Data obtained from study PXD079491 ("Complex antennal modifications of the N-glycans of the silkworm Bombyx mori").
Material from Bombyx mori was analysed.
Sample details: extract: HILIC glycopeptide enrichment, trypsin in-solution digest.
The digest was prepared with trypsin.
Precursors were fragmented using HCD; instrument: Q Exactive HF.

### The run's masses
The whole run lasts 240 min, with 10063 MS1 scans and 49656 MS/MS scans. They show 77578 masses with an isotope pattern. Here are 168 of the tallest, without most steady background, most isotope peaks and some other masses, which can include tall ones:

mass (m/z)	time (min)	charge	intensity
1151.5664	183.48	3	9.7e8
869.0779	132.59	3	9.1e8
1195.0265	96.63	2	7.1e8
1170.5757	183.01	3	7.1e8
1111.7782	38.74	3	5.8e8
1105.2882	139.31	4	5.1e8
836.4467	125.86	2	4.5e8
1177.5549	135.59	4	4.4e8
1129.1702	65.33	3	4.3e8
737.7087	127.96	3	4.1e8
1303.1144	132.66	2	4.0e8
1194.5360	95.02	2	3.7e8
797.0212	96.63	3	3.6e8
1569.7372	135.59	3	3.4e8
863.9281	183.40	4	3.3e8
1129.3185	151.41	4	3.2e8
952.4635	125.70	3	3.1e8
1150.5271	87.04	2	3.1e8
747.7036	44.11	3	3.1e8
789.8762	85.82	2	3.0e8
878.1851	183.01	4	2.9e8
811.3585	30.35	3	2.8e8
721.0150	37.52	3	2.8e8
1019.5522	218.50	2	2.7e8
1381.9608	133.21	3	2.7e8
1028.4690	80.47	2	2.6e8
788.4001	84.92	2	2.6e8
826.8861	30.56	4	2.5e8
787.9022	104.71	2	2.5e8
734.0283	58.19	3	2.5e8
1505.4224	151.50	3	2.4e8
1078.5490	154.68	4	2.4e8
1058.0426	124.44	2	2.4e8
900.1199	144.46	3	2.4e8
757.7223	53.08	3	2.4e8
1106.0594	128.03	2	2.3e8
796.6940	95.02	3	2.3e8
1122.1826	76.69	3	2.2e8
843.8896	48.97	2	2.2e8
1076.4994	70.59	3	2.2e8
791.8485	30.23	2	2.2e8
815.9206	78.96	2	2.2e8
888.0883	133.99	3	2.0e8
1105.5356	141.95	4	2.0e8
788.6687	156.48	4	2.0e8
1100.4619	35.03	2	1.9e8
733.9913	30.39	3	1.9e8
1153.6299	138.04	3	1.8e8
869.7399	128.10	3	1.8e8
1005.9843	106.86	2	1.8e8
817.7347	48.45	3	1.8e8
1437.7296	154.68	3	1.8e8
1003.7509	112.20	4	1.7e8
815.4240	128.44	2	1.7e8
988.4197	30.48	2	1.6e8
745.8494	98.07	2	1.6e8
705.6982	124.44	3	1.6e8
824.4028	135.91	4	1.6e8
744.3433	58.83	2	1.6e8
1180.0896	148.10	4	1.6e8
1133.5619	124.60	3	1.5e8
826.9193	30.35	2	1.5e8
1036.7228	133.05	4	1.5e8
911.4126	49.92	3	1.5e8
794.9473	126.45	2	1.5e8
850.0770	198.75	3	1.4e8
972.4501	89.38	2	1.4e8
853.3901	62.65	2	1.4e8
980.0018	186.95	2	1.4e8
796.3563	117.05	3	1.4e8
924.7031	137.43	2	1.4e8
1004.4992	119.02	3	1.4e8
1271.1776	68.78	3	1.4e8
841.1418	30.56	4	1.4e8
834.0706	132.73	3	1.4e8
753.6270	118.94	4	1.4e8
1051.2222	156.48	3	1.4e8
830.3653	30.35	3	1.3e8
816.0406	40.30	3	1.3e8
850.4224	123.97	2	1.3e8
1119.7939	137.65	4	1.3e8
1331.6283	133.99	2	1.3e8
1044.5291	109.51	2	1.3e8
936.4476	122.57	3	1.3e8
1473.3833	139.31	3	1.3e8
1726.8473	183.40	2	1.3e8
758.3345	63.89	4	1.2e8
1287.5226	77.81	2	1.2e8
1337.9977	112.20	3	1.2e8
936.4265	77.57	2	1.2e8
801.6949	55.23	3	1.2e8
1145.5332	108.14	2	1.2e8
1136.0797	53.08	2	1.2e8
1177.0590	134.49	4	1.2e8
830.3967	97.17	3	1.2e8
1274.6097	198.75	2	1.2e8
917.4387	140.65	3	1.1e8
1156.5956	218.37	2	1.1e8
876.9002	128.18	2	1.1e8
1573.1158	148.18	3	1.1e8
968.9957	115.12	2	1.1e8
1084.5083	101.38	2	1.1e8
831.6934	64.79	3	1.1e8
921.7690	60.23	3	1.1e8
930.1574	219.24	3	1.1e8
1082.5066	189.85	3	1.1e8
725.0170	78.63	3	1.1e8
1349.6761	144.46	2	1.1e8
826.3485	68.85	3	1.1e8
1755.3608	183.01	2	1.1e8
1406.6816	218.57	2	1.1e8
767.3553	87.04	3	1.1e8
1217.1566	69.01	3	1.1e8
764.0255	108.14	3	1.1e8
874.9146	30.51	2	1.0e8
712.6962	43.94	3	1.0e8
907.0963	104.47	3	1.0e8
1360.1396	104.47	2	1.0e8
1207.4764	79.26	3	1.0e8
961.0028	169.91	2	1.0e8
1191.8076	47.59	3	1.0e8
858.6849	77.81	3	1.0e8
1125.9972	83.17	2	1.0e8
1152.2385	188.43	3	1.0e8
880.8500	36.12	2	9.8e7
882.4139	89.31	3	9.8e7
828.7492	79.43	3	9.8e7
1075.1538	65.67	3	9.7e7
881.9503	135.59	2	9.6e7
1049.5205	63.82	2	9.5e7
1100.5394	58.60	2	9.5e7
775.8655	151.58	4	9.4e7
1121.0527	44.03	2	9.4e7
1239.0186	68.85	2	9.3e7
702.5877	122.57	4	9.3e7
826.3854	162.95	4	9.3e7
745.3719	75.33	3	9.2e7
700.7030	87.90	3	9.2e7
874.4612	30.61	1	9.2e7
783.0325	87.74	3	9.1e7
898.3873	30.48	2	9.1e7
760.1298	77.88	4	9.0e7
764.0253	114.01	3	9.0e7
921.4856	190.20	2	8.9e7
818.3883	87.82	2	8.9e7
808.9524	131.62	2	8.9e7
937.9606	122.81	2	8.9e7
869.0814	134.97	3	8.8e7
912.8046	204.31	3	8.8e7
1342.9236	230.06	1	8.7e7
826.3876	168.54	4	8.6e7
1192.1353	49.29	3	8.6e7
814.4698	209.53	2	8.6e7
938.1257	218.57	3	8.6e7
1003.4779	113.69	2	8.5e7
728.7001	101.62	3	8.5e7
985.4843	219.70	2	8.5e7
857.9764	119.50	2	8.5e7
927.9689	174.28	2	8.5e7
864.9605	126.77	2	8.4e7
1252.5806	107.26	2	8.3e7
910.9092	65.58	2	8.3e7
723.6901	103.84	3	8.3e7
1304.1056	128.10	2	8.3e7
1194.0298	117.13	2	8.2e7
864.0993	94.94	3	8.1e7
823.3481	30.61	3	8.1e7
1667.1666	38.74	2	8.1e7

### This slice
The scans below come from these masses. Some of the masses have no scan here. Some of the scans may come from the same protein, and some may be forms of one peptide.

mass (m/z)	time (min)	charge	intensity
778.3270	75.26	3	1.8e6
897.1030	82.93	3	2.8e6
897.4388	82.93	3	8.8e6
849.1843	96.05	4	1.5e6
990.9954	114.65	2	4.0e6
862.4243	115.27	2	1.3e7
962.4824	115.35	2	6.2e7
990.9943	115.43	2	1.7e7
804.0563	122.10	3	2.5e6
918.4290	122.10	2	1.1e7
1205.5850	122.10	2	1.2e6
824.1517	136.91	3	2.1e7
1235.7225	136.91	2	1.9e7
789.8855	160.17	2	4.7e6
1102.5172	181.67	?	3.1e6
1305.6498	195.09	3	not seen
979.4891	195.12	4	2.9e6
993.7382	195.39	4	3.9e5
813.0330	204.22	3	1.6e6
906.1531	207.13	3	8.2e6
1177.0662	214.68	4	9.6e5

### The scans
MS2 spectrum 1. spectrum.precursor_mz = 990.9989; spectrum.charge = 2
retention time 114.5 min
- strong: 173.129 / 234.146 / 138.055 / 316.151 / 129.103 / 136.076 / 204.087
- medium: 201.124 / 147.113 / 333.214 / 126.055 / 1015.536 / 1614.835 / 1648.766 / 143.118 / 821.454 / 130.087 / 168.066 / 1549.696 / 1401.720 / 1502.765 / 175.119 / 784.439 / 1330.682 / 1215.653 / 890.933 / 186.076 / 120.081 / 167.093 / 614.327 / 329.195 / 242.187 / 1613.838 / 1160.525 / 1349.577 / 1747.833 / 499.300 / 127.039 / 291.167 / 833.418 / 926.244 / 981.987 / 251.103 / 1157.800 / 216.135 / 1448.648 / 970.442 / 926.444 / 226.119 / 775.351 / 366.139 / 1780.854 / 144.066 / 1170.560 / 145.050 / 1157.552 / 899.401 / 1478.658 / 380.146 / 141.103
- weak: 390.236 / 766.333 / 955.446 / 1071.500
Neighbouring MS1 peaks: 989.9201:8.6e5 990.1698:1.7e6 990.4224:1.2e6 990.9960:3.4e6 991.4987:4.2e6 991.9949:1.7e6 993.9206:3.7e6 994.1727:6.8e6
Interpreted peaks:
m/z 147.113: y1
m/z 234.146: y2
m/z 333.214: y3
m/z 821.454: y8
m/z 1015.536: y9
m/z 1215.653: y11
m/z 1330.682: y12
m/z 1401.720: y13
m/z 1502.765: y14
m/z 833.418: y15^2
m/z 1780.854: y16
m/z 890.933: y16^2
m/z 201.124: b2
m/z 316.151: b3
m/z 766.333: b7
m/z 1160.525: b10
m/z 1478.658: b13
m/z 1549.696: b14
m/z 775.351: b14^2
m/z 1648.766: b15
m/z 1747.833: b16
m/z 129.103: y1-H2O
m/z 130.087: y1-NH3
m/z 216.135: y2-H2O
m/z 173.129: a2
m/z 981.987: parent-H2O^2
m/z 380.146: internal-DYT
m/z 120.081: F immonium
m/z 136.076: Y immonium
Candidate: TVDYTADSLH(cam)GFNAVVSK - 0.75 or anything else - 0.25

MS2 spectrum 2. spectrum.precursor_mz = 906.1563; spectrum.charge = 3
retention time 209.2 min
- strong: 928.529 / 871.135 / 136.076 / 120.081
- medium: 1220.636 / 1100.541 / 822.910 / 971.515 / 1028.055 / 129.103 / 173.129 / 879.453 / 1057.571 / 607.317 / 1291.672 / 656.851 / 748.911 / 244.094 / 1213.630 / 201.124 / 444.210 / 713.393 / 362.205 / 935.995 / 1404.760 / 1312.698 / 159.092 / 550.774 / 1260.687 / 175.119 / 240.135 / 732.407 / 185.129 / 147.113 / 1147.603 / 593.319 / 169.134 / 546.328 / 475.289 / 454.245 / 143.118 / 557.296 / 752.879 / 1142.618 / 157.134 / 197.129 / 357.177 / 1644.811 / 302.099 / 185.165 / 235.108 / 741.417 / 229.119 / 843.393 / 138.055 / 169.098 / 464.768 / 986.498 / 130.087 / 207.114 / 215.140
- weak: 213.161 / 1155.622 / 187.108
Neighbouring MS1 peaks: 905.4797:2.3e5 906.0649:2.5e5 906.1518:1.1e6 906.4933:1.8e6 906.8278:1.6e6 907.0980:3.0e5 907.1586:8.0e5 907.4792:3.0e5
Interpreted peaks:
m/z 147.113: y1
m/z 928.529: y8
m/z 464.768: y8^2
m/z 1057.571: y9
m/z 1220.636: y10
m/z 215.140: b2
m/z 1155.622: b10
m/z 130.087: y1-NH3
m/z 557.296: y5-NH3
m/z 986.498: y17-NH3^2
m/z 197.129: b2-H2O
m/z 136.076: Y immonium
m/z 159.092: W immonium
Candidate: TLDIVWEQLGEVLYELIQANLEK - 0.40 or anything else - 0.60

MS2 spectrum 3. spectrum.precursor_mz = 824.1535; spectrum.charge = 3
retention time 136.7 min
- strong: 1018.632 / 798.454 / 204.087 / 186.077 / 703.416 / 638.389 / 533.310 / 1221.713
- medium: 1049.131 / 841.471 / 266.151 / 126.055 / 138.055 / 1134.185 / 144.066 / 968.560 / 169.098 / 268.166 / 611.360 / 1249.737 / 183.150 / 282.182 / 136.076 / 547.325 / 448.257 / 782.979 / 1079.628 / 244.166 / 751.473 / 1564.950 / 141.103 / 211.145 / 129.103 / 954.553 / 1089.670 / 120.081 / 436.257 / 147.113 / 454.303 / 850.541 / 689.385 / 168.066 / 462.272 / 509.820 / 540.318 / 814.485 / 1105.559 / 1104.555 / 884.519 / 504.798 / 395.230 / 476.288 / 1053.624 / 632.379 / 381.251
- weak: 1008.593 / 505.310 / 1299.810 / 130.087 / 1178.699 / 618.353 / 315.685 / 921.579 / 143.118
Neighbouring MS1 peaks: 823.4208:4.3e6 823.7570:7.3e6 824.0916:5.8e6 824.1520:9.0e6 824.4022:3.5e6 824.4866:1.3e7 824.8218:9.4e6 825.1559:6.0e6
Interpreted peaks:
m/z 147.113: y1
m/z 244.166: y2
m/z 454.303: y4
m/z 638.389: y6
m/z 751.473: y7
m/z 850.541: y8
m/z 921.579: y9
m/z 1018.632: y10
m/z 509.820: y10^2
m/z 1089.670: y11
m/z 1299.810: y13
m/z 1564.950: y16
m/z 782.979: y16^2
m/z 1049.131: y22^2
m/z 268.166: b3
m/z 436.257: b5
m/z 533.310: b6
m/z 632.379: b7
m/z 703.416: b8
m/z 968.560: b11
m/z 1178.699: b13
m/z 1249.737: b14
m/z 129.103: y1-H2O
m/z 130.087: y1-NH3
m/z 143.118: a2
m/z 138.055: HexNAc fragment
m/z 144.066: HexNAc fragment
m/z 168.066: HexNAc-2H2O
m/z 186.077: HexNAc-H2O
m/z 204.087: HexNAc
m/z 1134.185: Y0^2
m/z 141.103: internal-AP-CO
m/z 169.098: internal-AP
m/z 183.150: internal-PI-CO
m/z 211.145: internal-PI
m/z 266.151: internal-APP
m/z 282.182: internal-API
m/z 381.251: internal-PAVL
m/z 395.230: internal-LPSP
m/z 462.272: internal-PPAPV
m/z 476.288: internal-PPAPI
m/z 547.325: internal-PPAPIA
Candidate: VAPPAPVAPPAPIAPAVLPS(O-HexNAc1)PLPK - 0.90

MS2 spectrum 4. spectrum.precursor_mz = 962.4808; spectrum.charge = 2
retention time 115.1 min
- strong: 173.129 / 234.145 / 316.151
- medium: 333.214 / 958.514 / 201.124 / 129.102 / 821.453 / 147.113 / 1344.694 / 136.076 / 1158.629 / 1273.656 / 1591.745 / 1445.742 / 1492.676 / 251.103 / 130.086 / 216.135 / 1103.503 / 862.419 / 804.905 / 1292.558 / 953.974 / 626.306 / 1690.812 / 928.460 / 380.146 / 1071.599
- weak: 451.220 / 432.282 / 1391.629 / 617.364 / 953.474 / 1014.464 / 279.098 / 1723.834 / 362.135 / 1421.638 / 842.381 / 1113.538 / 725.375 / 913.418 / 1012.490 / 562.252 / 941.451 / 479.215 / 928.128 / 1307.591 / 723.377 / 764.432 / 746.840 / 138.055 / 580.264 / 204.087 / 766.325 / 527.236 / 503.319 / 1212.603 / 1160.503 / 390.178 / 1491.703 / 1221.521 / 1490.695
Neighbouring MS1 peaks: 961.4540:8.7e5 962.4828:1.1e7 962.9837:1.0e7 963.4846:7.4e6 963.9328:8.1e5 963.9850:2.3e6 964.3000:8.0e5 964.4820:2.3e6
Interpreted peaks:
m/z 147.113: y1
m/z 234.145: y2
m/z 333.214: y3
m/z 432.282: y4
m/z 503.319: y5
m/z 617.364: y6
m/z 764.432: y7
m/z 821.453: y8
m/z 958.514: y9
m/z 1071.599: y10
m/z 1158.629: y11
m/z 1273.656: y12
m/z 1344.694: y13
m/z 1445.742: y14
m/z 723.377: y14^2
m/z 804.905: y15^2
m/z 1723.834: y16
m/z 862.419: y16^2
m/z 201.124: b2
m/z 316.151: b3
m/z 479.215: b4
m/z 580.264: b5
m/z 766.325: b7
m/z 1103.503: b10
m/z 1307.591: b12
m/z 1421.638: b13
m/z 1492.676: b14
m/z 746.840: b14^2
m/z 1591.745: b15
m/z 1690.812: b16
m/z 129.102: y1-H2O
m/z 130.086: y1-NH3
m/z 216.135: y2-H2O
m/z 562.252: b5-H2O
m/z 173.129: a2
m/z 451.220: a4
m/z 953.474: parent-H2O^2
m/z 251.103: internal-DY-CO
m/z 279.098: internal-DY
m/z 362.135: internal-DYT-H2O
m/z 380.146: internal-DYT
m/z 390.178: internal-GFNA
m/z 136.076: Y immonium
m/z 953.974: parent-H2O^2 iso1
Candidate: TVDYTADSLHGFNAVVSK - 0.99

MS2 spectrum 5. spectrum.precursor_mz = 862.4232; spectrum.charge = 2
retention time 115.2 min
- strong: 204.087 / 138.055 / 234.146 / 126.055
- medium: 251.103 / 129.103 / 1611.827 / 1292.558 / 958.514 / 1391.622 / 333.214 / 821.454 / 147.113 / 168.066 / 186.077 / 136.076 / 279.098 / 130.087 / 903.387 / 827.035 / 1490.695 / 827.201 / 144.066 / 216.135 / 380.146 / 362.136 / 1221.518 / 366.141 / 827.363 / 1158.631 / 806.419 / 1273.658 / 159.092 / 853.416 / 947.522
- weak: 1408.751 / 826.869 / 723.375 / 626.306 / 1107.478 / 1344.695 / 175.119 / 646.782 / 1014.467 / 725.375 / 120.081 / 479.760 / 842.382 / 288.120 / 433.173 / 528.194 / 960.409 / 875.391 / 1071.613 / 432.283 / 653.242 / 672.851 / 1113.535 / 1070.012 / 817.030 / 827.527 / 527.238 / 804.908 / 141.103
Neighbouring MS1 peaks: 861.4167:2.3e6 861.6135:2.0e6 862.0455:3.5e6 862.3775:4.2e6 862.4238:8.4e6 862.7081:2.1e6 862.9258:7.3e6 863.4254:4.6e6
Compared with scan 4, this peptide measures about 200.12 Da lighter. Recurring here: that scan's y4, y8, y9, y11, y12, y13, y14^2 and y15^2. Shifted by that mass: that scan's b4 to 279.098 (b2 here), b5 to 380.146 (b3 here), b10 to 903.387 (b8 here), b12 to 1107.478 (b10 here), b13 to 1221.518 (b11 here).
Interpreted peaks:
m/z 147.113: y1
m/z 234.146: y2
m/z 333.214: y3
m/z 432.283: y4
m/z 821.454: y8
m/z 958.514: y9
m/z 479.760: y9^2
m/z 1158.631: y11
m/z 1273.658: y12
m/z 1344.695: y13
m/z 672.851: y13^2
m/z 723.375: y14^2
m/z 804.908: y15^2
m/z 279.098: b2
m/z 380.146: b3
m/z 653.242: b6
m/z 903.387: b8
m/z 960.409: b9
m/z 1107.478: b10
m/z 1221.518: b11
m/z 1292.558: b12
m/z 646.782: b12^2
m/z 1391.622: b13
m/z 1490.695: b14
m/z 129.103: y1-H2O
m/z 130.087: y1-NH3
m/z 216.135: y2-H2O
m/z 362.136: b3-H2O
m/z 433.173: b4-H2O
m/z 251.103: a2
m/z 875.391: a8
m/z 853.416: parent-H2O^2
m/z 288.120: internal-TAD
m/z 120.081: F immonium
m/z 136.076: Y immonium
Candidate: DYTADSLHGFNAVVSK - 0.99

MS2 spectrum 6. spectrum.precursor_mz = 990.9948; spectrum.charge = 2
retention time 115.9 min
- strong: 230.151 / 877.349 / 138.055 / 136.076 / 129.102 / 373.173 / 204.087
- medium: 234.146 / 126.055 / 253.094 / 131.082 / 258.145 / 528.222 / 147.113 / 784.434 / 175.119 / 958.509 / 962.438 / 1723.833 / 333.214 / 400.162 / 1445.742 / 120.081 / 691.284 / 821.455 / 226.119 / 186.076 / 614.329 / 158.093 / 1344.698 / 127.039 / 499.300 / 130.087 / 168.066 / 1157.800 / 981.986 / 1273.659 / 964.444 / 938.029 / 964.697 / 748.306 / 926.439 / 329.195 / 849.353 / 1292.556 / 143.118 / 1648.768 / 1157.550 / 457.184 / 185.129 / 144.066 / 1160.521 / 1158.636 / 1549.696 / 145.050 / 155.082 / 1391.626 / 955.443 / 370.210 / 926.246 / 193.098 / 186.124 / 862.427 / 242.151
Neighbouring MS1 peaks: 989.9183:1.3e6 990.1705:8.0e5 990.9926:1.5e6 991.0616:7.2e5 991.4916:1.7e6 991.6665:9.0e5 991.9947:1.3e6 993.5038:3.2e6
Compared with scan 4, this peptide measures about 57.03 Da heavier. Recurring here: that scan's y8, y9, y11, y12, y13, y14, y16 and y16^2. Moved by the same mass: that scan's b2 to 258.145, b3 to 373.173, b10 to 1160.521, b14 to 1549.696, b15 to 1648.768.
Interpreted peaks:
m/z 147.113: y1
m/z 234.146: y2
m/z 333.214: y3
m/z 821.455: y8
m/z 958.509: y9
m/z 1158.636: y11
m/z 1273.659: y12
m/z 1344.698: y13
m/z 1445.742: y14
m/z 1723.833: y16
m/z 862.427: y16^2
m/z 258.145: b2
m/z 373.173: b3
m/z 1160.521: b10
m/z 1549.696: b14
m/z 1648.768: b15
m/z 129.102: y1-H2O
m/z 130.087: y1-NH3
m/z 131.082: a1
m/z 230.151: a2
m/z 981.986: parent-H2O^2
m/z 120.081: F immonium
m/z 136.076: Y immonium
Candidate: (cam)-TVDYTADSLHGFNAVVSK - 0.65 or anything else - 0.35

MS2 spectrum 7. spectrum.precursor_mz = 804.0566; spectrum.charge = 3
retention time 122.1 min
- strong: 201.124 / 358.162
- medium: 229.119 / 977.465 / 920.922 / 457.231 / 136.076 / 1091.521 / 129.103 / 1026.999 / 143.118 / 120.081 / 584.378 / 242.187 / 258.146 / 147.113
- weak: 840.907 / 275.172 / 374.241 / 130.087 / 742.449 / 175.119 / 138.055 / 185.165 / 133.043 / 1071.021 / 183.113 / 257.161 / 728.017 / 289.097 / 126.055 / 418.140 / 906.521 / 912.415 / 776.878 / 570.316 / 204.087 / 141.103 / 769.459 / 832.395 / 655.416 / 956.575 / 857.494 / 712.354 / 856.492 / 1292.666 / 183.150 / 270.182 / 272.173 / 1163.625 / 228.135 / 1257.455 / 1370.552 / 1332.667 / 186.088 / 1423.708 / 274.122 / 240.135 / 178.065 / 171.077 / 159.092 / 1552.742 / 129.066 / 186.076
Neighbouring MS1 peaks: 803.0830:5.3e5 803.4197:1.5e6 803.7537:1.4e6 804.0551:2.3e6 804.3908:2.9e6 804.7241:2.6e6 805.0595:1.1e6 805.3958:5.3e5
Interpreted peaks:
m/z 147.113: y1
m/z 275.172: y2
m/z 374.241: y3
m/z 584.378: y5
m/z 655.416: y6
m/z 769.459: y7
m/z 906.521: y8
m/z 1163.625: y10
m/z 1292.666: y11
m/z 1423.708: y12
m/z 712.354: y12^2
m/z 1552.742: y13
m/z 776.878: y13^2
m/z 840.907: y14^2
m/z 920.922: y15^2
m/z 977.465: y16^2
m/z 1026.999: y17^2
m/z 1091.521: y18^2
m/z 728.017: y18^3
m/z 229.119: b2
m/z 358.162: b3
m/z 457.231: b4
m/z 570.316: b5
m/z 129.103: y1-H2O
m/z 130.087: y1-NH3
m/z 257.161: y2-H2O
m/z 258.146: y2-NH3
m/z 832.395: y14-NH3^2
m/z 912.415: y15-NH3^2
m/z 201.124: a2
m/z 186.088: internal-NA
m/z 228.135: internal-VQ
m/z 274.122: internal-IC(cam)
m/z 289.097: internal-C(cam)Q
m/z 418.140: internal-C(cam)QE
m/z 133.043: C(cam) immonium
Candidate: DIEVIC(cam)QEMEEQHNAPIVQK - 0.99

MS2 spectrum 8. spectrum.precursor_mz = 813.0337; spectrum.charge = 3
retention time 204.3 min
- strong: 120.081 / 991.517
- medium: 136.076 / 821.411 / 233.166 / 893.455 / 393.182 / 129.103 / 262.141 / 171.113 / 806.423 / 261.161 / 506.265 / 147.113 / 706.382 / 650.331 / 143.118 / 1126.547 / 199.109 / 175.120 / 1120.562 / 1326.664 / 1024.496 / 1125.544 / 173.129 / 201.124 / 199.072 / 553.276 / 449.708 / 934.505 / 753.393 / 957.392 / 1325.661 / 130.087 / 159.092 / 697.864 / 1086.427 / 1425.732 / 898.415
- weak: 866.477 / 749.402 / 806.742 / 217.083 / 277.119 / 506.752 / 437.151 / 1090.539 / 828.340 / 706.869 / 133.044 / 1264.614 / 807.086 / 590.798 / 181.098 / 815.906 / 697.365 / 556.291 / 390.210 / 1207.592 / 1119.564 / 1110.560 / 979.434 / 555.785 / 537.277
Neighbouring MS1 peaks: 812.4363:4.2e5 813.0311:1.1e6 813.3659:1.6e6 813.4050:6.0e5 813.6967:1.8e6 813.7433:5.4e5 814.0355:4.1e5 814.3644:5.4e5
Interpreted peaks:
m/z 147.113: y1
m/z 262.141: y2
m/z 393.182: y3
m/z 506.265: y4
m/z 706.382: y6
m/z 821.411: y7
m/z 991.517: y9
m/z 1120.562: y10
m/z 1207.592: y11
m/z 1264.614: y12
m/z 261.161: b2
m/z 537.277: b4
m/z 828.340: b6
m/z 957.392: b7
m/z 1086.427: b8
m/z 129.103: y1-H2O
m/z 130.087: y1-NH3
m/z 233.166: a2
m/z 143.118: internal-GL-CO
m/z 171.113: internal-GL
m/z 173.129: internal-SL-CO
m/z 199.072: internal-ES-H2O
m/z 201.124: internal-SL
m/z 217.083: internal-ES
m/z 277.119: internal-FE
m/z 437.151: internal-FEC(cam)
m/z 120.081: F immonium
m/z 133.044: C(cam) immonium
Candidate: FIFEC(cam)MEESGSEGLDSLLMDK - 0.99

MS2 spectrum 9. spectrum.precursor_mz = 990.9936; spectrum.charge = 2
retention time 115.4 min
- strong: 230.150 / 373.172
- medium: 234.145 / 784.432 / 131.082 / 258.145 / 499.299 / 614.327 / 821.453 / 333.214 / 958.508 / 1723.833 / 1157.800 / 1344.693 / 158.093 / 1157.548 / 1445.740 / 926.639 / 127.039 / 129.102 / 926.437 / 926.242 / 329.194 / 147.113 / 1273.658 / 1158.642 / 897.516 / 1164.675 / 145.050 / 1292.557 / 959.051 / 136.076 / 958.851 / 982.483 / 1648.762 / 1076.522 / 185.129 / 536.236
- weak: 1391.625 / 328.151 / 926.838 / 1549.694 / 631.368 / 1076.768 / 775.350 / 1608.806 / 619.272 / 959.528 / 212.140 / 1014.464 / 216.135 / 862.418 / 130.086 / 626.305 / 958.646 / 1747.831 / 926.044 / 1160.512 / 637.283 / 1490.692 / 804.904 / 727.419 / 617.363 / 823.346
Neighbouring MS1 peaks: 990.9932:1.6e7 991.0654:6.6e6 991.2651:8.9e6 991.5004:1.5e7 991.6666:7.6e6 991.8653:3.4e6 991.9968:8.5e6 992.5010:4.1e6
Interpreted peaks:
m/z 147.113: y1
m/z 234.145: y2
m/z 333.214: y3
m/z 617.363: y6
m/z 821.453: y8
m/z 958.508: y9
m/z 1273.658: y12
m/z 1344.693: y13
m/z 1445.740: y14
m/z 1608.806: y15
m/z 804.904: y15^2
m/z 1723.833: y16
m/z 862.418: y16^2
m/z 258.145: b2
m/z 373.172: b3
m/z 536.236: b4
m/z 637.283: b5
m/z 823.346: b7
m/z 1549.694: b14
m/z 775.350: b14^2
m/z 1648.762: b15
m/z 1747.831: b16
m/z 129.102: y1-H2O
m/z 130.086: y1-NH3
m/z 216.135: y2-H2O
m/z 619.272: b5-H2O
m/z 131.082: a1
m/z 230.150: a2
m/z 982.483: parent-NH3^2
m/z 136.076: Y immonium
Candidate: (cam)-TVDYTADSLHGFNAVVSK - 0.45 or anything else - 0.55

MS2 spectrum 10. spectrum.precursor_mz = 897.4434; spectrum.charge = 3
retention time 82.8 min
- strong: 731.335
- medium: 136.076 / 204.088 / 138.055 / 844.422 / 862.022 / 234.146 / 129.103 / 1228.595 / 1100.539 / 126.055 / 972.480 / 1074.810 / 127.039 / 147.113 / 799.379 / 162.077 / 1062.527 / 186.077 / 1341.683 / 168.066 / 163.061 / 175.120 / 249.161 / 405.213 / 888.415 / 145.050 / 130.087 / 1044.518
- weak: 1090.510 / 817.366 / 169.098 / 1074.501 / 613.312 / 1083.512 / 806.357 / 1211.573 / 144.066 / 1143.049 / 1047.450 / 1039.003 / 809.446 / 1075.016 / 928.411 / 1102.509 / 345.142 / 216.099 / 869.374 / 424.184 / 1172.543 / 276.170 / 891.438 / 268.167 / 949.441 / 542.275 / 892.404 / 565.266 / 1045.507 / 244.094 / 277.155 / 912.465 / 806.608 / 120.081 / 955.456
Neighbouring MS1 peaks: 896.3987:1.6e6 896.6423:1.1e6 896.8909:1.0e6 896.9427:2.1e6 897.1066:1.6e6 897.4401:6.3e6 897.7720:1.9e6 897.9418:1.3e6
Interpreted peaks:
m/z 147.113: y1
m/z 234.146: y2
m/z 809.446: y7
m/z 1039.003: y19^2
m/z 1143.049: y21^2
m/z 277.155: b2
m/z 405.213: b3
m/z 542.275: b4
m/z 613.312: b5
m/z 799.379: b7
m/z 912.465: b8
m/z 1090.510: b20^2
m/z 1228.595: b22^2
m/z 129.103: y1-H2O
m/z 130.087: y1-NH3
m/z 249.161: a2
m/z 891.438: parent-NH3^3
m/z 136.076: Y immonium
Candidate: LYQHAADISANESSQHQGIEYISK isolated at M+1 - 0.90

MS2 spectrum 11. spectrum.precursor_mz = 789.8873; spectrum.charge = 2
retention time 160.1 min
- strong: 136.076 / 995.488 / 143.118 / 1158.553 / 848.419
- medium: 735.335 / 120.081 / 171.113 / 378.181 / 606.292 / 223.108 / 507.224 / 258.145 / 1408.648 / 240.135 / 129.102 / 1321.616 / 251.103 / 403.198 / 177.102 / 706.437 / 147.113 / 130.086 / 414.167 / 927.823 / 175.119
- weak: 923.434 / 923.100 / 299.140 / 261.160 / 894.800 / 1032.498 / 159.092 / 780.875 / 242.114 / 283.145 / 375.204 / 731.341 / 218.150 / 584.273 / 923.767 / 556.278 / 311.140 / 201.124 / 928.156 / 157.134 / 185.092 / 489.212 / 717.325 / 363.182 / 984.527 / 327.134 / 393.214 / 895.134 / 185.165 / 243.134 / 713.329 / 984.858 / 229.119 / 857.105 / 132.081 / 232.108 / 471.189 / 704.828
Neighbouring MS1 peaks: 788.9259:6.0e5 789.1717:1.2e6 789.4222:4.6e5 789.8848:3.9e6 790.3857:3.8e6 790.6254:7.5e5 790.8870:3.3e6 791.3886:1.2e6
Interpreted peaks:
m/z 147.113: y1
m/z 218.150: y2
m/z 378.181: y3
m/z 507.224: y4
m/z 606.292: y5
m/z 735.335: y6
m/z 848.419: y7
m/z 995.488: y8
m/z 1158.553: y9
m/z 1321.616: y10
m/z 1408.648: y11
m/z 704.828: y11^2
m/z 171.113: b2
m/z 258.145: b3
m/z 584.273: b5
m/z 731.341: b6
m/z 129.102: y1-H2O
m/z 130.086: y1-NH3
m/z 201.124: y2-NH3
m/z 489.212: y4-H2O
m/z 717.325: y6-H2O
m/z 240.135: b3-H2O
m/z 403.198: b4-H2O
m/z 713.329: b6-H2O
m/z 143.118: a2
m/z 556.278: a5
m/z 780.875: parent-H2O^2
m/z 223.108: internal-SY-CO
m/z 229.119: internal-EV
m/z 243.134: internal-LE
m/z 251.103: internal-SY
m/z 261.160: internal-FL
m/z 283.145: internal-YF-CO
m/z 299.140: internal-YY-CO
m/z 311.140: internal-YF
m/z 327.134: internal-YY
m/z 414.167: internal-SYY
m/z 120.081: F immonium
m/z 136.076: Y immonium
Candidate: GISYYFLEVEC(cam)AK - 0.99

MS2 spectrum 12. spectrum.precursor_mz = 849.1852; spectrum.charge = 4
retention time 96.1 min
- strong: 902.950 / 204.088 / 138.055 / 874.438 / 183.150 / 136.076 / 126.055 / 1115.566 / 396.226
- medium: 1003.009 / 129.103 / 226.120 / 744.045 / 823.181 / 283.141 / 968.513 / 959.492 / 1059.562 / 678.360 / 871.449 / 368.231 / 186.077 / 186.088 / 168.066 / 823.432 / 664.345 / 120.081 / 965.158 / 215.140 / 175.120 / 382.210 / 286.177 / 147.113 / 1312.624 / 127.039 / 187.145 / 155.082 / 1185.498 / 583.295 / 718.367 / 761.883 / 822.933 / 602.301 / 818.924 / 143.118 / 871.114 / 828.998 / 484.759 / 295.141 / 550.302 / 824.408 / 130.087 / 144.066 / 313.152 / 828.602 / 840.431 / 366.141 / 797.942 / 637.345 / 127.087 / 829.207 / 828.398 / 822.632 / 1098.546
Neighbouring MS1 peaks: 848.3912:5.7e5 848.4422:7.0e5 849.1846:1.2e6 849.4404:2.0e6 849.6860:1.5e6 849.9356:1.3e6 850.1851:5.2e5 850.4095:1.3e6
Interpreted peaks: none
Candidate: no reliable match

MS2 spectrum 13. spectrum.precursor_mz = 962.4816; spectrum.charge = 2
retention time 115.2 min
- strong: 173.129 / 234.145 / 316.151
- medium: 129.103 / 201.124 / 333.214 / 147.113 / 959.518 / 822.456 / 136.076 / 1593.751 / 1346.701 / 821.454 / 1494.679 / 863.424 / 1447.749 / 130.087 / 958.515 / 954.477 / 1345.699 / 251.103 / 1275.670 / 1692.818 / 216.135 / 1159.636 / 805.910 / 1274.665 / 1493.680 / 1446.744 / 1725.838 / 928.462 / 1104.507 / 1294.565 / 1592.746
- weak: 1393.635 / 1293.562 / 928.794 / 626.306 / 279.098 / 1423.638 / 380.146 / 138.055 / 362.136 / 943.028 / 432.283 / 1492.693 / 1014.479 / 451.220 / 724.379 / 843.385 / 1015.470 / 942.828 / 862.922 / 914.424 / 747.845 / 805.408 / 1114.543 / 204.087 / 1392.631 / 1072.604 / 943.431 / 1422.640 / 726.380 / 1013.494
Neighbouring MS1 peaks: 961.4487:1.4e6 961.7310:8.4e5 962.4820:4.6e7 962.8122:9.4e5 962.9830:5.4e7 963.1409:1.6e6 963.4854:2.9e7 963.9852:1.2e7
Same precursor as scan 4 and at about the same time. Recurring here: scan 4's b2, b3, y1, y2, y3, y4, y8 and y9.
Interpreted peaks:
m/z 147.113: y1
m/z 234.145: y2
m/z 333.214: y3
m/z 432.283: y4
m/z 821.454: y8
m/z 958.515: y9
m/z 201.124: b2
m/z 316.151: b3
m/z 129.103: y1-H2O
m/z 130.087: y1-NH3
m/z 216.135: y2-H2O
m/z 173.129: a2
m/z 251.103: internal-DY-CO
m/z 279.098: internal-DY
m/z 362.136: internal-DYT-H2O
m/z 380.146: internal-DYT
m/z 136.076: Y immonium
Candidate: TVDYTADSLHGFNAVVSK - 0.90

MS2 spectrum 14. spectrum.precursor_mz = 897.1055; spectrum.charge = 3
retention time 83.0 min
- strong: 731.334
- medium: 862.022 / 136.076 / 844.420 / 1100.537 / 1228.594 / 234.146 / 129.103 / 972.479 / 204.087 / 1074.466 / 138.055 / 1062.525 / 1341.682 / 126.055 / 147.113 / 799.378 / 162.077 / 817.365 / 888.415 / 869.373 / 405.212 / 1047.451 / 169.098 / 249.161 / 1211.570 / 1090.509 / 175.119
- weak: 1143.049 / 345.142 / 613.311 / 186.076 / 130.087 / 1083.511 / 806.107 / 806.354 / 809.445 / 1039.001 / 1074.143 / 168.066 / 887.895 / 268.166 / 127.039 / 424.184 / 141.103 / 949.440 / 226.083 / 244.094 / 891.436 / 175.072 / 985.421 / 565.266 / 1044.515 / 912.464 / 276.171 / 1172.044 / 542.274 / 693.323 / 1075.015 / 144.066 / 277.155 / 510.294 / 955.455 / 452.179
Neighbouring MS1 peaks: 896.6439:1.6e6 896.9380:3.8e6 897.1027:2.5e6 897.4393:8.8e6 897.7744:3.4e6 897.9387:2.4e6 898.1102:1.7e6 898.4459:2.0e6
Interpreted peaks:
m/z 147.113: y1
m/z 234.146: y2
m/z 510.294: y4
m/z 809.445: y7
m/z 1039.001: y19^2
m/z 1143.049: y21^2
m/z 277.155: b2
m/z 405.212: b3
m/z 542.274: b4
m/z 613.311: b5
m/z 799.378: b7
m/z 912.464: b8
m/z 1090.509: b20^2
m/z 1172.044: b21^2
m/z 1228.594: b22^2
m/z 129.103: y1-H2O
m/z 130.087: y1-NH3
m/z 249.161: a2
m/z 891.436: parent-NH3^3
m/z 136.076: Y immonium
Candidate: LYQHAADISANESSQHQGIEYISK - 0.90

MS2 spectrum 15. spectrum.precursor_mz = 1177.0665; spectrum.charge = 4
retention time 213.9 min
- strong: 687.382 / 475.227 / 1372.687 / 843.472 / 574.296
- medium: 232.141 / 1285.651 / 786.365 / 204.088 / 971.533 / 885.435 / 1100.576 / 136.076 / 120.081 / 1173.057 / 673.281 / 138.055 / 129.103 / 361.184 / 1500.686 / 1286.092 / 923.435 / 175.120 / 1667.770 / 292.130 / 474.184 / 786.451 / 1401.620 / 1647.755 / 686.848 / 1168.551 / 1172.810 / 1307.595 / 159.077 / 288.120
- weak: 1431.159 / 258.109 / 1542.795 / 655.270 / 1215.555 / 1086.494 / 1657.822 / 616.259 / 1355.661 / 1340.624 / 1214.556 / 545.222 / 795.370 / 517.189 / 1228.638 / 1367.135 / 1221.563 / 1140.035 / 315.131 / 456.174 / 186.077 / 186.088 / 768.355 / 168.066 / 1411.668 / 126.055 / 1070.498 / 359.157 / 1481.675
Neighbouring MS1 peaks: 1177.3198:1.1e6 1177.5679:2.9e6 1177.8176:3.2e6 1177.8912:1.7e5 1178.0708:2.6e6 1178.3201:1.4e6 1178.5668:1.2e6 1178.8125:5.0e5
Interpreted peaks: none
Candidate: unidentified

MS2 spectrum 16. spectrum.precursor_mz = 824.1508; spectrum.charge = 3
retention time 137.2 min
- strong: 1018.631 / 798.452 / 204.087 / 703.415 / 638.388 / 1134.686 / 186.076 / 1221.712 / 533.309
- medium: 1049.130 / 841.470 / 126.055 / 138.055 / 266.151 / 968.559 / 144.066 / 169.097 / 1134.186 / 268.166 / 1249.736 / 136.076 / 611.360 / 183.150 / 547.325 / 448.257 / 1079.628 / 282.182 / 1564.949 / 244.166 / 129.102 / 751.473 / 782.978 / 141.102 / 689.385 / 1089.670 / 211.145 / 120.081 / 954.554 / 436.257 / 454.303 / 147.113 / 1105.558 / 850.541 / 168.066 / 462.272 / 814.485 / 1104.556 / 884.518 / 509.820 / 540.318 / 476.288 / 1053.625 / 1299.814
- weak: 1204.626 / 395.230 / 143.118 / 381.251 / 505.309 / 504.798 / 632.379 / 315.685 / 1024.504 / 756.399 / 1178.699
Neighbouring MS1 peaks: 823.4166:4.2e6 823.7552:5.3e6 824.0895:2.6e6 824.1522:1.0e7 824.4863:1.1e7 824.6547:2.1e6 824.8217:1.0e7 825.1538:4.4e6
Interpreted peaks:
m/z 147.113: y1
m/z 244.166: y2
m/z 454.303: y4
m/z 638.388: y6
m/z 751.473: y7
m/z 850.541: y8
m/z 1018.631: y10
m/z 509.820: y10^2
m/z 1089.670: y11
m/z 1299.814: y13
m/z 1564.949: y16
m/z 782.978: y16^2
m/z 1049.130: y22^2
m/z 268.166: b3
m/z 436.257: b5
m/z 533.309: b6
m/z 632.379: b7
m/z 703.415: b8
m/z 968.559: b11
m/z 1178.699: b13
m/z 1249.736: b14
m/z 129.102: y1-H2O
m/z 143.118: a2
m/z 138.055: HexNAc fragment
m/z 144.066: HexNAc fragment
m/z 168.066: HexNAc-2H2O
m/z 186.076: HexNAc-H2O
m/z 204.087: HexNAc
m/z 1134.186: Y0^2
m/z 141.102: internal-AP-CO
m/z 169.097: internal-AP
m/z 183.150: internal-PI-CO
m/z 211.145: internal-PI
m/z 266.151: internal-APP
m/z 282.182: internal-API
m/z 381.251: internal-PAVL
m/z 395.230: internal-LPSP
m/z 462.272: internal-PPAPV
m/z 476.288: internal-PPAPI
m/z 547.325: internal-PPAPIA
m/z 1134.686: Y0^2 iso1
Candidate: VAPPAPVAPPAPIAPAVLPS(O-HexNAc1)PLPK - 0.90

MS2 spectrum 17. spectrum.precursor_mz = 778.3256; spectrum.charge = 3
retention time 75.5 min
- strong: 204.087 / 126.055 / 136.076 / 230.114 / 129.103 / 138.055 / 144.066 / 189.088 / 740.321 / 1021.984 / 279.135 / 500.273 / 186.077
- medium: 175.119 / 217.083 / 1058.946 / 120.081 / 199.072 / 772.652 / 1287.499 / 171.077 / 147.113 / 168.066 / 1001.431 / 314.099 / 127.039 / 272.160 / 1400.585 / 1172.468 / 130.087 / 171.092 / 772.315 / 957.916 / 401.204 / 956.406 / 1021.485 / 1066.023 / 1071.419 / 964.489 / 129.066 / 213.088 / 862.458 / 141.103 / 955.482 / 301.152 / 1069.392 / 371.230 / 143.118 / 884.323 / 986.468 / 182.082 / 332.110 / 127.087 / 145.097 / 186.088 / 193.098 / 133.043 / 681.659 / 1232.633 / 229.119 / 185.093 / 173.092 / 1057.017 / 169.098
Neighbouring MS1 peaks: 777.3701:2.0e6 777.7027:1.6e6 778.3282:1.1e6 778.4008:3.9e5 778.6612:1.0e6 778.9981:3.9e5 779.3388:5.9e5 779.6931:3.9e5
Interpreted peaks:
m/z 147.113: y1
m/z 740.321: y6
m/z 956.406: y8
m/z 1071.419: y9
m/z 1172.468: y10
m/z 1287.499: y11
m/z 1400.585: y12
m/z 957.916: y17^2
m/z 1001.431: y18^2
m/z 1058.946: y19^2
m/z 217.083: b2
m/z 332.110: b3
m/z 129.103: y1-H2O
m/z 130.087: y1-NH3
m/z 199.072: b2-H2O
m/z 314.099: b3-H2O
m/z 189.088: a2
m/z 772.315: parent-H2O^3
m/z 772.652: parent-NH3^3
Candidate: DTDSGNETLLDTDSEPDEHDK - 0.99

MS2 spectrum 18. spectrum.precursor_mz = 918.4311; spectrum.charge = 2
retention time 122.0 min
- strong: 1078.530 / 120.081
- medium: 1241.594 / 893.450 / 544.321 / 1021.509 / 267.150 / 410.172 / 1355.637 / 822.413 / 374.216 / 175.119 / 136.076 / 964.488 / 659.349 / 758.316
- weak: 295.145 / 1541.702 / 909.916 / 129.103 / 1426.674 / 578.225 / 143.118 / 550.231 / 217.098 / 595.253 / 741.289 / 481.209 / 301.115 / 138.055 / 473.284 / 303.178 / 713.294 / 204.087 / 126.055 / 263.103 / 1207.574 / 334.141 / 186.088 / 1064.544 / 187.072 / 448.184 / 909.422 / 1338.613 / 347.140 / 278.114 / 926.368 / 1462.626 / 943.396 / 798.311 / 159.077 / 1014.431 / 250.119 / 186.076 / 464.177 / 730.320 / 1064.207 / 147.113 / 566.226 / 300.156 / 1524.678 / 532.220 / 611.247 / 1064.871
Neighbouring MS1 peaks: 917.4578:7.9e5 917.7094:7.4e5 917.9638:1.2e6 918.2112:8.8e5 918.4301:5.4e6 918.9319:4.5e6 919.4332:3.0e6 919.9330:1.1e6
Interpreted peaks:
m/z 175.119: y1
m/z 303.178: y2
m/z 374.216: y3
m/z 473.284: y4
m/z 544.321: y5
m/z 659.349: y6
m/z 822.413: y7
m/z 893.450: y8
m/z 964.488: y9
m/z 1021.509: y10
m/z 1078.530: y11
m/z 1241.594: y12
m/z 1355.637: y13
m/z 1426.674: y14
m/z 1541.702: y15
m/z 295.145: b2
m/z 410.172: b3
m/z 481.209: b4
m/z 595.253: b5
m/z 758.316: b6
m/z 943.396: b9
m/z 1014.431: b10
m/z 1462.626: b14
m/z 1338.613: y13-NH3
m/z 1524.678: y15-NH3
m/z 578.225: b5-NH3
m/z 741.289: b6-NH3
m/z 798.311: b7-NH3
m/z 926.368: b9-NH3
m/z 267.150: a2
m/z 730.320: a6
m/z 909.422: parent-H2O^2
m/z 909.916: parent-NH3^2
m/z 159.077: internal-DA-CO
m/z 186.088: internal-AN
m/z 187.072: internal-DA
m/z 250.119: internal-NY-CO
m/z 263.103: internal-FD
m/z 278.114: internal-NY
m/z 301.115: internal-DAN
m/z 334.141: internal-FDA
m/z 448.184: internal-FDAN
m/z 464.177: internal-DANY
m/z 120.081: F immonium
m/z 136.076: Y immonium
Candidate: FFDANYGGAAYDAVAQR - 0.99

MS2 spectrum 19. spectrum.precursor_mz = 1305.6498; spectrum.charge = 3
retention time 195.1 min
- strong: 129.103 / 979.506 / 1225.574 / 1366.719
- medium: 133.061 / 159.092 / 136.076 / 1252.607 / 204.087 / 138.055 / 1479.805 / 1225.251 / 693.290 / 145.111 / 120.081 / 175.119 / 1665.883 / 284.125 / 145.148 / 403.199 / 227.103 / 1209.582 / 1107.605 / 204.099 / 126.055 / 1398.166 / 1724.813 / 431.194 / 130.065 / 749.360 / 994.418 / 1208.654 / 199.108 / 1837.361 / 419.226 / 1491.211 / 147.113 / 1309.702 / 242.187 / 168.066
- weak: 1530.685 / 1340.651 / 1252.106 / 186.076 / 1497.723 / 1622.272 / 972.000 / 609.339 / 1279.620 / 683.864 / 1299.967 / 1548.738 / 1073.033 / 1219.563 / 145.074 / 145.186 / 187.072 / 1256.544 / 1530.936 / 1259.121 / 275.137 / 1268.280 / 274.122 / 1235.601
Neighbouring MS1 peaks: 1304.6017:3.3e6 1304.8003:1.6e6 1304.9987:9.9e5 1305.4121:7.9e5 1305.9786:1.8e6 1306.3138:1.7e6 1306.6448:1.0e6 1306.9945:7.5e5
Interpreted peaks:
m/z 175.119: y1
m/z 609.339: y5
m/z 979.506: y8
m/z 1107.605: y9
m/z 1208.654: y10
m/z 1309.702: y11
m/z 1366.719: y12
m/z 683.864: y12^2
m/z 1479.805: y13
m/z 1665.883: y14
m/z 972.000: y16^2
m/z 1073.033: y18^2
m/z 1209.582: y20^2
m/z 1259.121: y21^2
m/z 1340.651: y22^2
m/z 1398.166: y23^2
m/z 1491.211: y25^2
m/z 1548.738: y26^2
m/z 1622.272: y27^2
m/z 1837.361: y31^2
m/z 242.187: b2
m/z 1235.601: b11
m/z 1497.723: b13
m/z 749.360: b13^2
m/z 1299.967: parent-NH3^3
m/z 187.072: internal-EG
m/z 199.108: internal-PE-CO
m/z 227.103: internal-PE
m/z 274.122: internal-C(cam)I
m/z 284.125: internal-PEG
m/z 431.194: internal-PEGF
m/z 693.290: internal-PEGFFD
m/z 120.081: F immonium
m/z 136.076: Y immonium
m/z 159.092: W immonium
Candidate: LKPEGFFDSVDYVC(cam)ISDNYWLGTTKPC(cam)ITYGLR - 0.99

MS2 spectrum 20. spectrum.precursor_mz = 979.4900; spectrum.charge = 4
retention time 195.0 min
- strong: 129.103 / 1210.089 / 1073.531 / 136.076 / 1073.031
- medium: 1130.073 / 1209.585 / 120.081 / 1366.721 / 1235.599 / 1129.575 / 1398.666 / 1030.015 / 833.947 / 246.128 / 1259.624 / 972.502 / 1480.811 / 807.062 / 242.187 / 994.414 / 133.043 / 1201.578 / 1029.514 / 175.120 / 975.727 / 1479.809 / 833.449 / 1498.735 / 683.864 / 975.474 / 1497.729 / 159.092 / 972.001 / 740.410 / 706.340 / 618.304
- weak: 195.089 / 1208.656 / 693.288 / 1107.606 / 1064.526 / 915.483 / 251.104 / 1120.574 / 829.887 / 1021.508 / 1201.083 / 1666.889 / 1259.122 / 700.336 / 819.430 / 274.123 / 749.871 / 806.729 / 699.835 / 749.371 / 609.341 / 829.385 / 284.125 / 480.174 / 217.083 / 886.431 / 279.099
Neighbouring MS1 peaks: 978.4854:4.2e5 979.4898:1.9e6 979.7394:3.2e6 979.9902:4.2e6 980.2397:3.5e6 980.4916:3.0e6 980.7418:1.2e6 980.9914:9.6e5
Same neutral mass as scan 19, in a different charge state and at about the same time. Recurring here: scan 19's y10, y12, y12^2, y13, y16^2, y18^2, y20^2 and y21^2.
Interpreted peaks:
m/z 175.120: y1
m/z 609.341: y5
m/z 1107.606: y9
m/z 1208.656: y10
m/z 1366.721: y12
m/z 683.864: y12^2
m/z 1479.809: y13
m/z 740.410: y13^2
m/z 833.449: y14^2
m/z 972.001: y16^2
m/z 1029.514: y17^2
m/z 1073.031: y18^2
m/z 1129.575: y19^2
m/z 1209.585: y20^2
m/z 806.729: y20^3
m/z 1259.122: y21^2
m/z 242.187: b2
m/z 1021.508: b9
m/z 1120.574: b10
m/z 1235.599: b11
m/z 618.304: b11^2
m/z 1398.666: b12
m/z 699.835: b12^2
m/z 1497.729: b13
m/z 749.371: b13^2
m/z 829.385: b14^2
m/z 1064.526: y18-NH3^2
m/z 1201.083: y20-NH3^2
m/z 246.128: internal-C(cam)I-CO
m/z 251.104: internal-DY-CO
m/z 274.123: internal-C(cam)I
m/z 279.099: internal-DY
m/z 284.125: internal-PEG
m/z 480.174: internal-SDNY
m/z 693.288: internal-PEGFFD
m/z 120.081: F immonium
m/z 133.043: C(cam) immonium
m/z 136.076: Y immonium
m/z 159.092: W immonium
m/z 700.336: b12^2 iso1
m/z 749.871: b13^2 iso1
m/z 807.062: y20^3 iso1
m/z 829.887: b14^2 iso1
m/z 833.947: y14^2 iso1
m/z 972.502: y16^2 iso1
m/z 1030.015: y17^2 iso1
m/z 1073.531: y18^2 iso1
m/z 1130.073: y19^2 iso1
m/z 1201.578: y20-NH3^2 iso1
m/z 1210.089: y20^2 iso1
m/z 1259.624: y21^2 iso1
m/z 1480.811: y13 iso1
m/z 1498.735: b13 iso1
Candidate: LKPEGFFDSVDYVC(cam)ISDNYWLGTTKPC(cam)ITYGLR - 0.99

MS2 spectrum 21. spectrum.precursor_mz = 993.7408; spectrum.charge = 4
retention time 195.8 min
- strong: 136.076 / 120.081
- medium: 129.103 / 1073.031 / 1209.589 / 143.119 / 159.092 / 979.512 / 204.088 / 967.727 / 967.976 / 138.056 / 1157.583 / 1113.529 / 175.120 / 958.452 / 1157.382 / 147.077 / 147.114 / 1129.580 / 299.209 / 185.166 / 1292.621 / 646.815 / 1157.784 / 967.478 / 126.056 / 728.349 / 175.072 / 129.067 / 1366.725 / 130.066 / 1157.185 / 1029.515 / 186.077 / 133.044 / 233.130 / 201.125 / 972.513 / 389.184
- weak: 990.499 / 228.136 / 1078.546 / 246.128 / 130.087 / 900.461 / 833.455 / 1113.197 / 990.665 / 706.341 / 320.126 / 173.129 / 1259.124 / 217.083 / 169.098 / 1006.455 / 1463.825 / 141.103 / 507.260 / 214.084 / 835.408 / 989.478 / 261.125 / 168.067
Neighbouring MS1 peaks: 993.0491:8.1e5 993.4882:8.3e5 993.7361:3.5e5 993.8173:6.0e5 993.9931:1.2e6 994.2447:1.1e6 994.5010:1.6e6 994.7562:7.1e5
Interpreted peaks:
m/z 175.120: y1
m/z 979.512: y8
m/z 1366.725: y12
m/z 833.455: y14^2
m/z 1029.515: y17^2
m/z 1073.031: y18^2
m/z 1129.580: y19^2
m/z 1209.589: y20^2
m/z 1259.124: y21^2
m/z 299.209: b2
m/z 1292.621: b11
m/z 646.815: b11^2
m/z 728.349: b12^2
m/z 141.103: b2-H2O^2
m/z 1006.455: b17-H2O^2
m/z 143.119: a1
m/z 989.478: parent-NH3^4
m/z 173.129: internal-IS-CO
m/z 201.125: internal-IS
m/z 120.081: F immonium
m/z 133.044: C(cam) immonium
m/z 136.076: Y immonium
m/z 159.092: W immonium
Candidate: (cam)-LKPEGFFDSVDYVC(cam)ISDNYWLGTTKPC(cam)ITYGLR - 0.25 or LK(cam)PEGFFDSVDYVC(cam)ISDNYWLGTTKPC(cam)ITYGLR - 0.05 or anything else - 0.70

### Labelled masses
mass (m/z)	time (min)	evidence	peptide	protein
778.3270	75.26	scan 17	DTDSGNETLLDTDSEPDEHDK	Protein unc-13 homolog 4B (A0A8R2HTZ1)
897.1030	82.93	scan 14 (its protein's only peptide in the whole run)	LYQHAADISANESSQHQGIEYISK	Gamma-soluble NSF attachment protein (A0A8R1WPC6) (rests on one peptide)
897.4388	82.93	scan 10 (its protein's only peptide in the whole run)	LYQHAADISANESSQHQGIEYISK isolated at M+1	Gamma-soluble NSF attachment protein (A0A8R1WPC6) (rests on one peptide)
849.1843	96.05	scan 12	unknown	-
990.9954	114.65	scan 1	TVDYTADSLH(cam)GFNAVVSK (uncertain)	BmorCPR127, if the peptide is right
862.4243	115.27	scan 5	DYTADSLHGFNAVVSK	BmorCPR127
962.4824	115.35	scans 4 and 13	TVDYTADSLHGFNAVVSK	BmorCPR127
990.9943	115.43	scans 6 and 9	(cam)-TVDYTADSLHGFNAVVSK (uncertain)	BmorCPR127, if the peptide is right
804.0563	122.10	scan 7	DIEVIC(cam)QEMEEQHNAPIVQK	Microtubule-associated protein RP/EB family member 1 (A0A8R2DNP2)
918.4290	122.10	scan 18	FFDANYGGAAYDAVAQR	Microtubule-associated protein RP/EB family member 1 (A0A8R2DNP2)
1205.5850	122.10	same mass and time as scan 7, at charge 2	DIEVIC(cam)QEMEEQHNAPIVQK	Microtubule-associated protein RP/EB family member 1 (A0A8R2DNP2)
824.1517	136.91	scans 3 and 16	VAPPAPVAPPAPIAPAVLPS(O-HexNAc1)PLPK	BmorCPR127
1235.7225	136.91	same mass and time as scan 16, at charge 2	VAPPAPVAPPAPIAPAVLPS(O-HexNAc1)PLPK	BmorCPR127
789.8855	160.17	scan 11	GISYYFLEVEC(cam)AK	Peptidase M20 dimerisation domain-containing protein (A0A8R2APB7)
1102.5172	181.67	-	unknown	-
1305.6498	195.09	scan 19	LKPEGFFDSVDYVC(cam)ISDNYWLGTTKPC(cam)ITYGLR	Peptidase M20 dimerisation domain-containing protein (A0A8R2APB7)
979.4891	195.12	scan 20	LKPEGFFDSVDYVC(cam)ISDNYWLGTTKPC(cam)ITYGLR	Peptidase M20 dimerisation domain-containing protein (A0A8R2APB7)
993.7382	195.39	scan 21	(cam)-LKPEGFFDSVDYVC(cam)ISDNYWLGTTKPC(cam)ITYGLR (only a guess)	Peptidase M20 dimerisation domain-containing protein (A0A8R2APB7), if the peptide is right
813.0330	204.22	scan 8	FIFEC(cam)MEESGSEGLDSLLMDK	Peptidase M20 dimerisation domain-containing protein (A0A8R2APB7)
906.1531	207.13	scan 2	TLDIVWEQLGEVLYELIQANLEK (only a guess)	Protein unc-13 homolog 4B (A0A8R2HTZ1), if the peptide is right
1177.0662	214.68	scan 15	unknown	-

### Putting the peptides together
- Scans 3, 4, 5, 13 and 16: 3 peptides of Putative cuticle protein (BmorCPR127, C0H6W9). These scans cover residues 82-99 and 111-134 of its 243 residues. Scans 1, 6 and 9 may belong here too.
- Scans 7 and 18: 2 peptides of Microtubule-associated protein RP/EB family member 1 (693103, A0A8R2DNP2). These scans cover residues 114-130 and 223-242 of its 278 residues.
- Scans 8, 11, 19 and 20: 3 peptides of Peptidase M20 dimerisation domain-containing protein (A0A8R2APB7). These scans cover residues 209-275 of its 526 residues. Scan 21 may belong here too.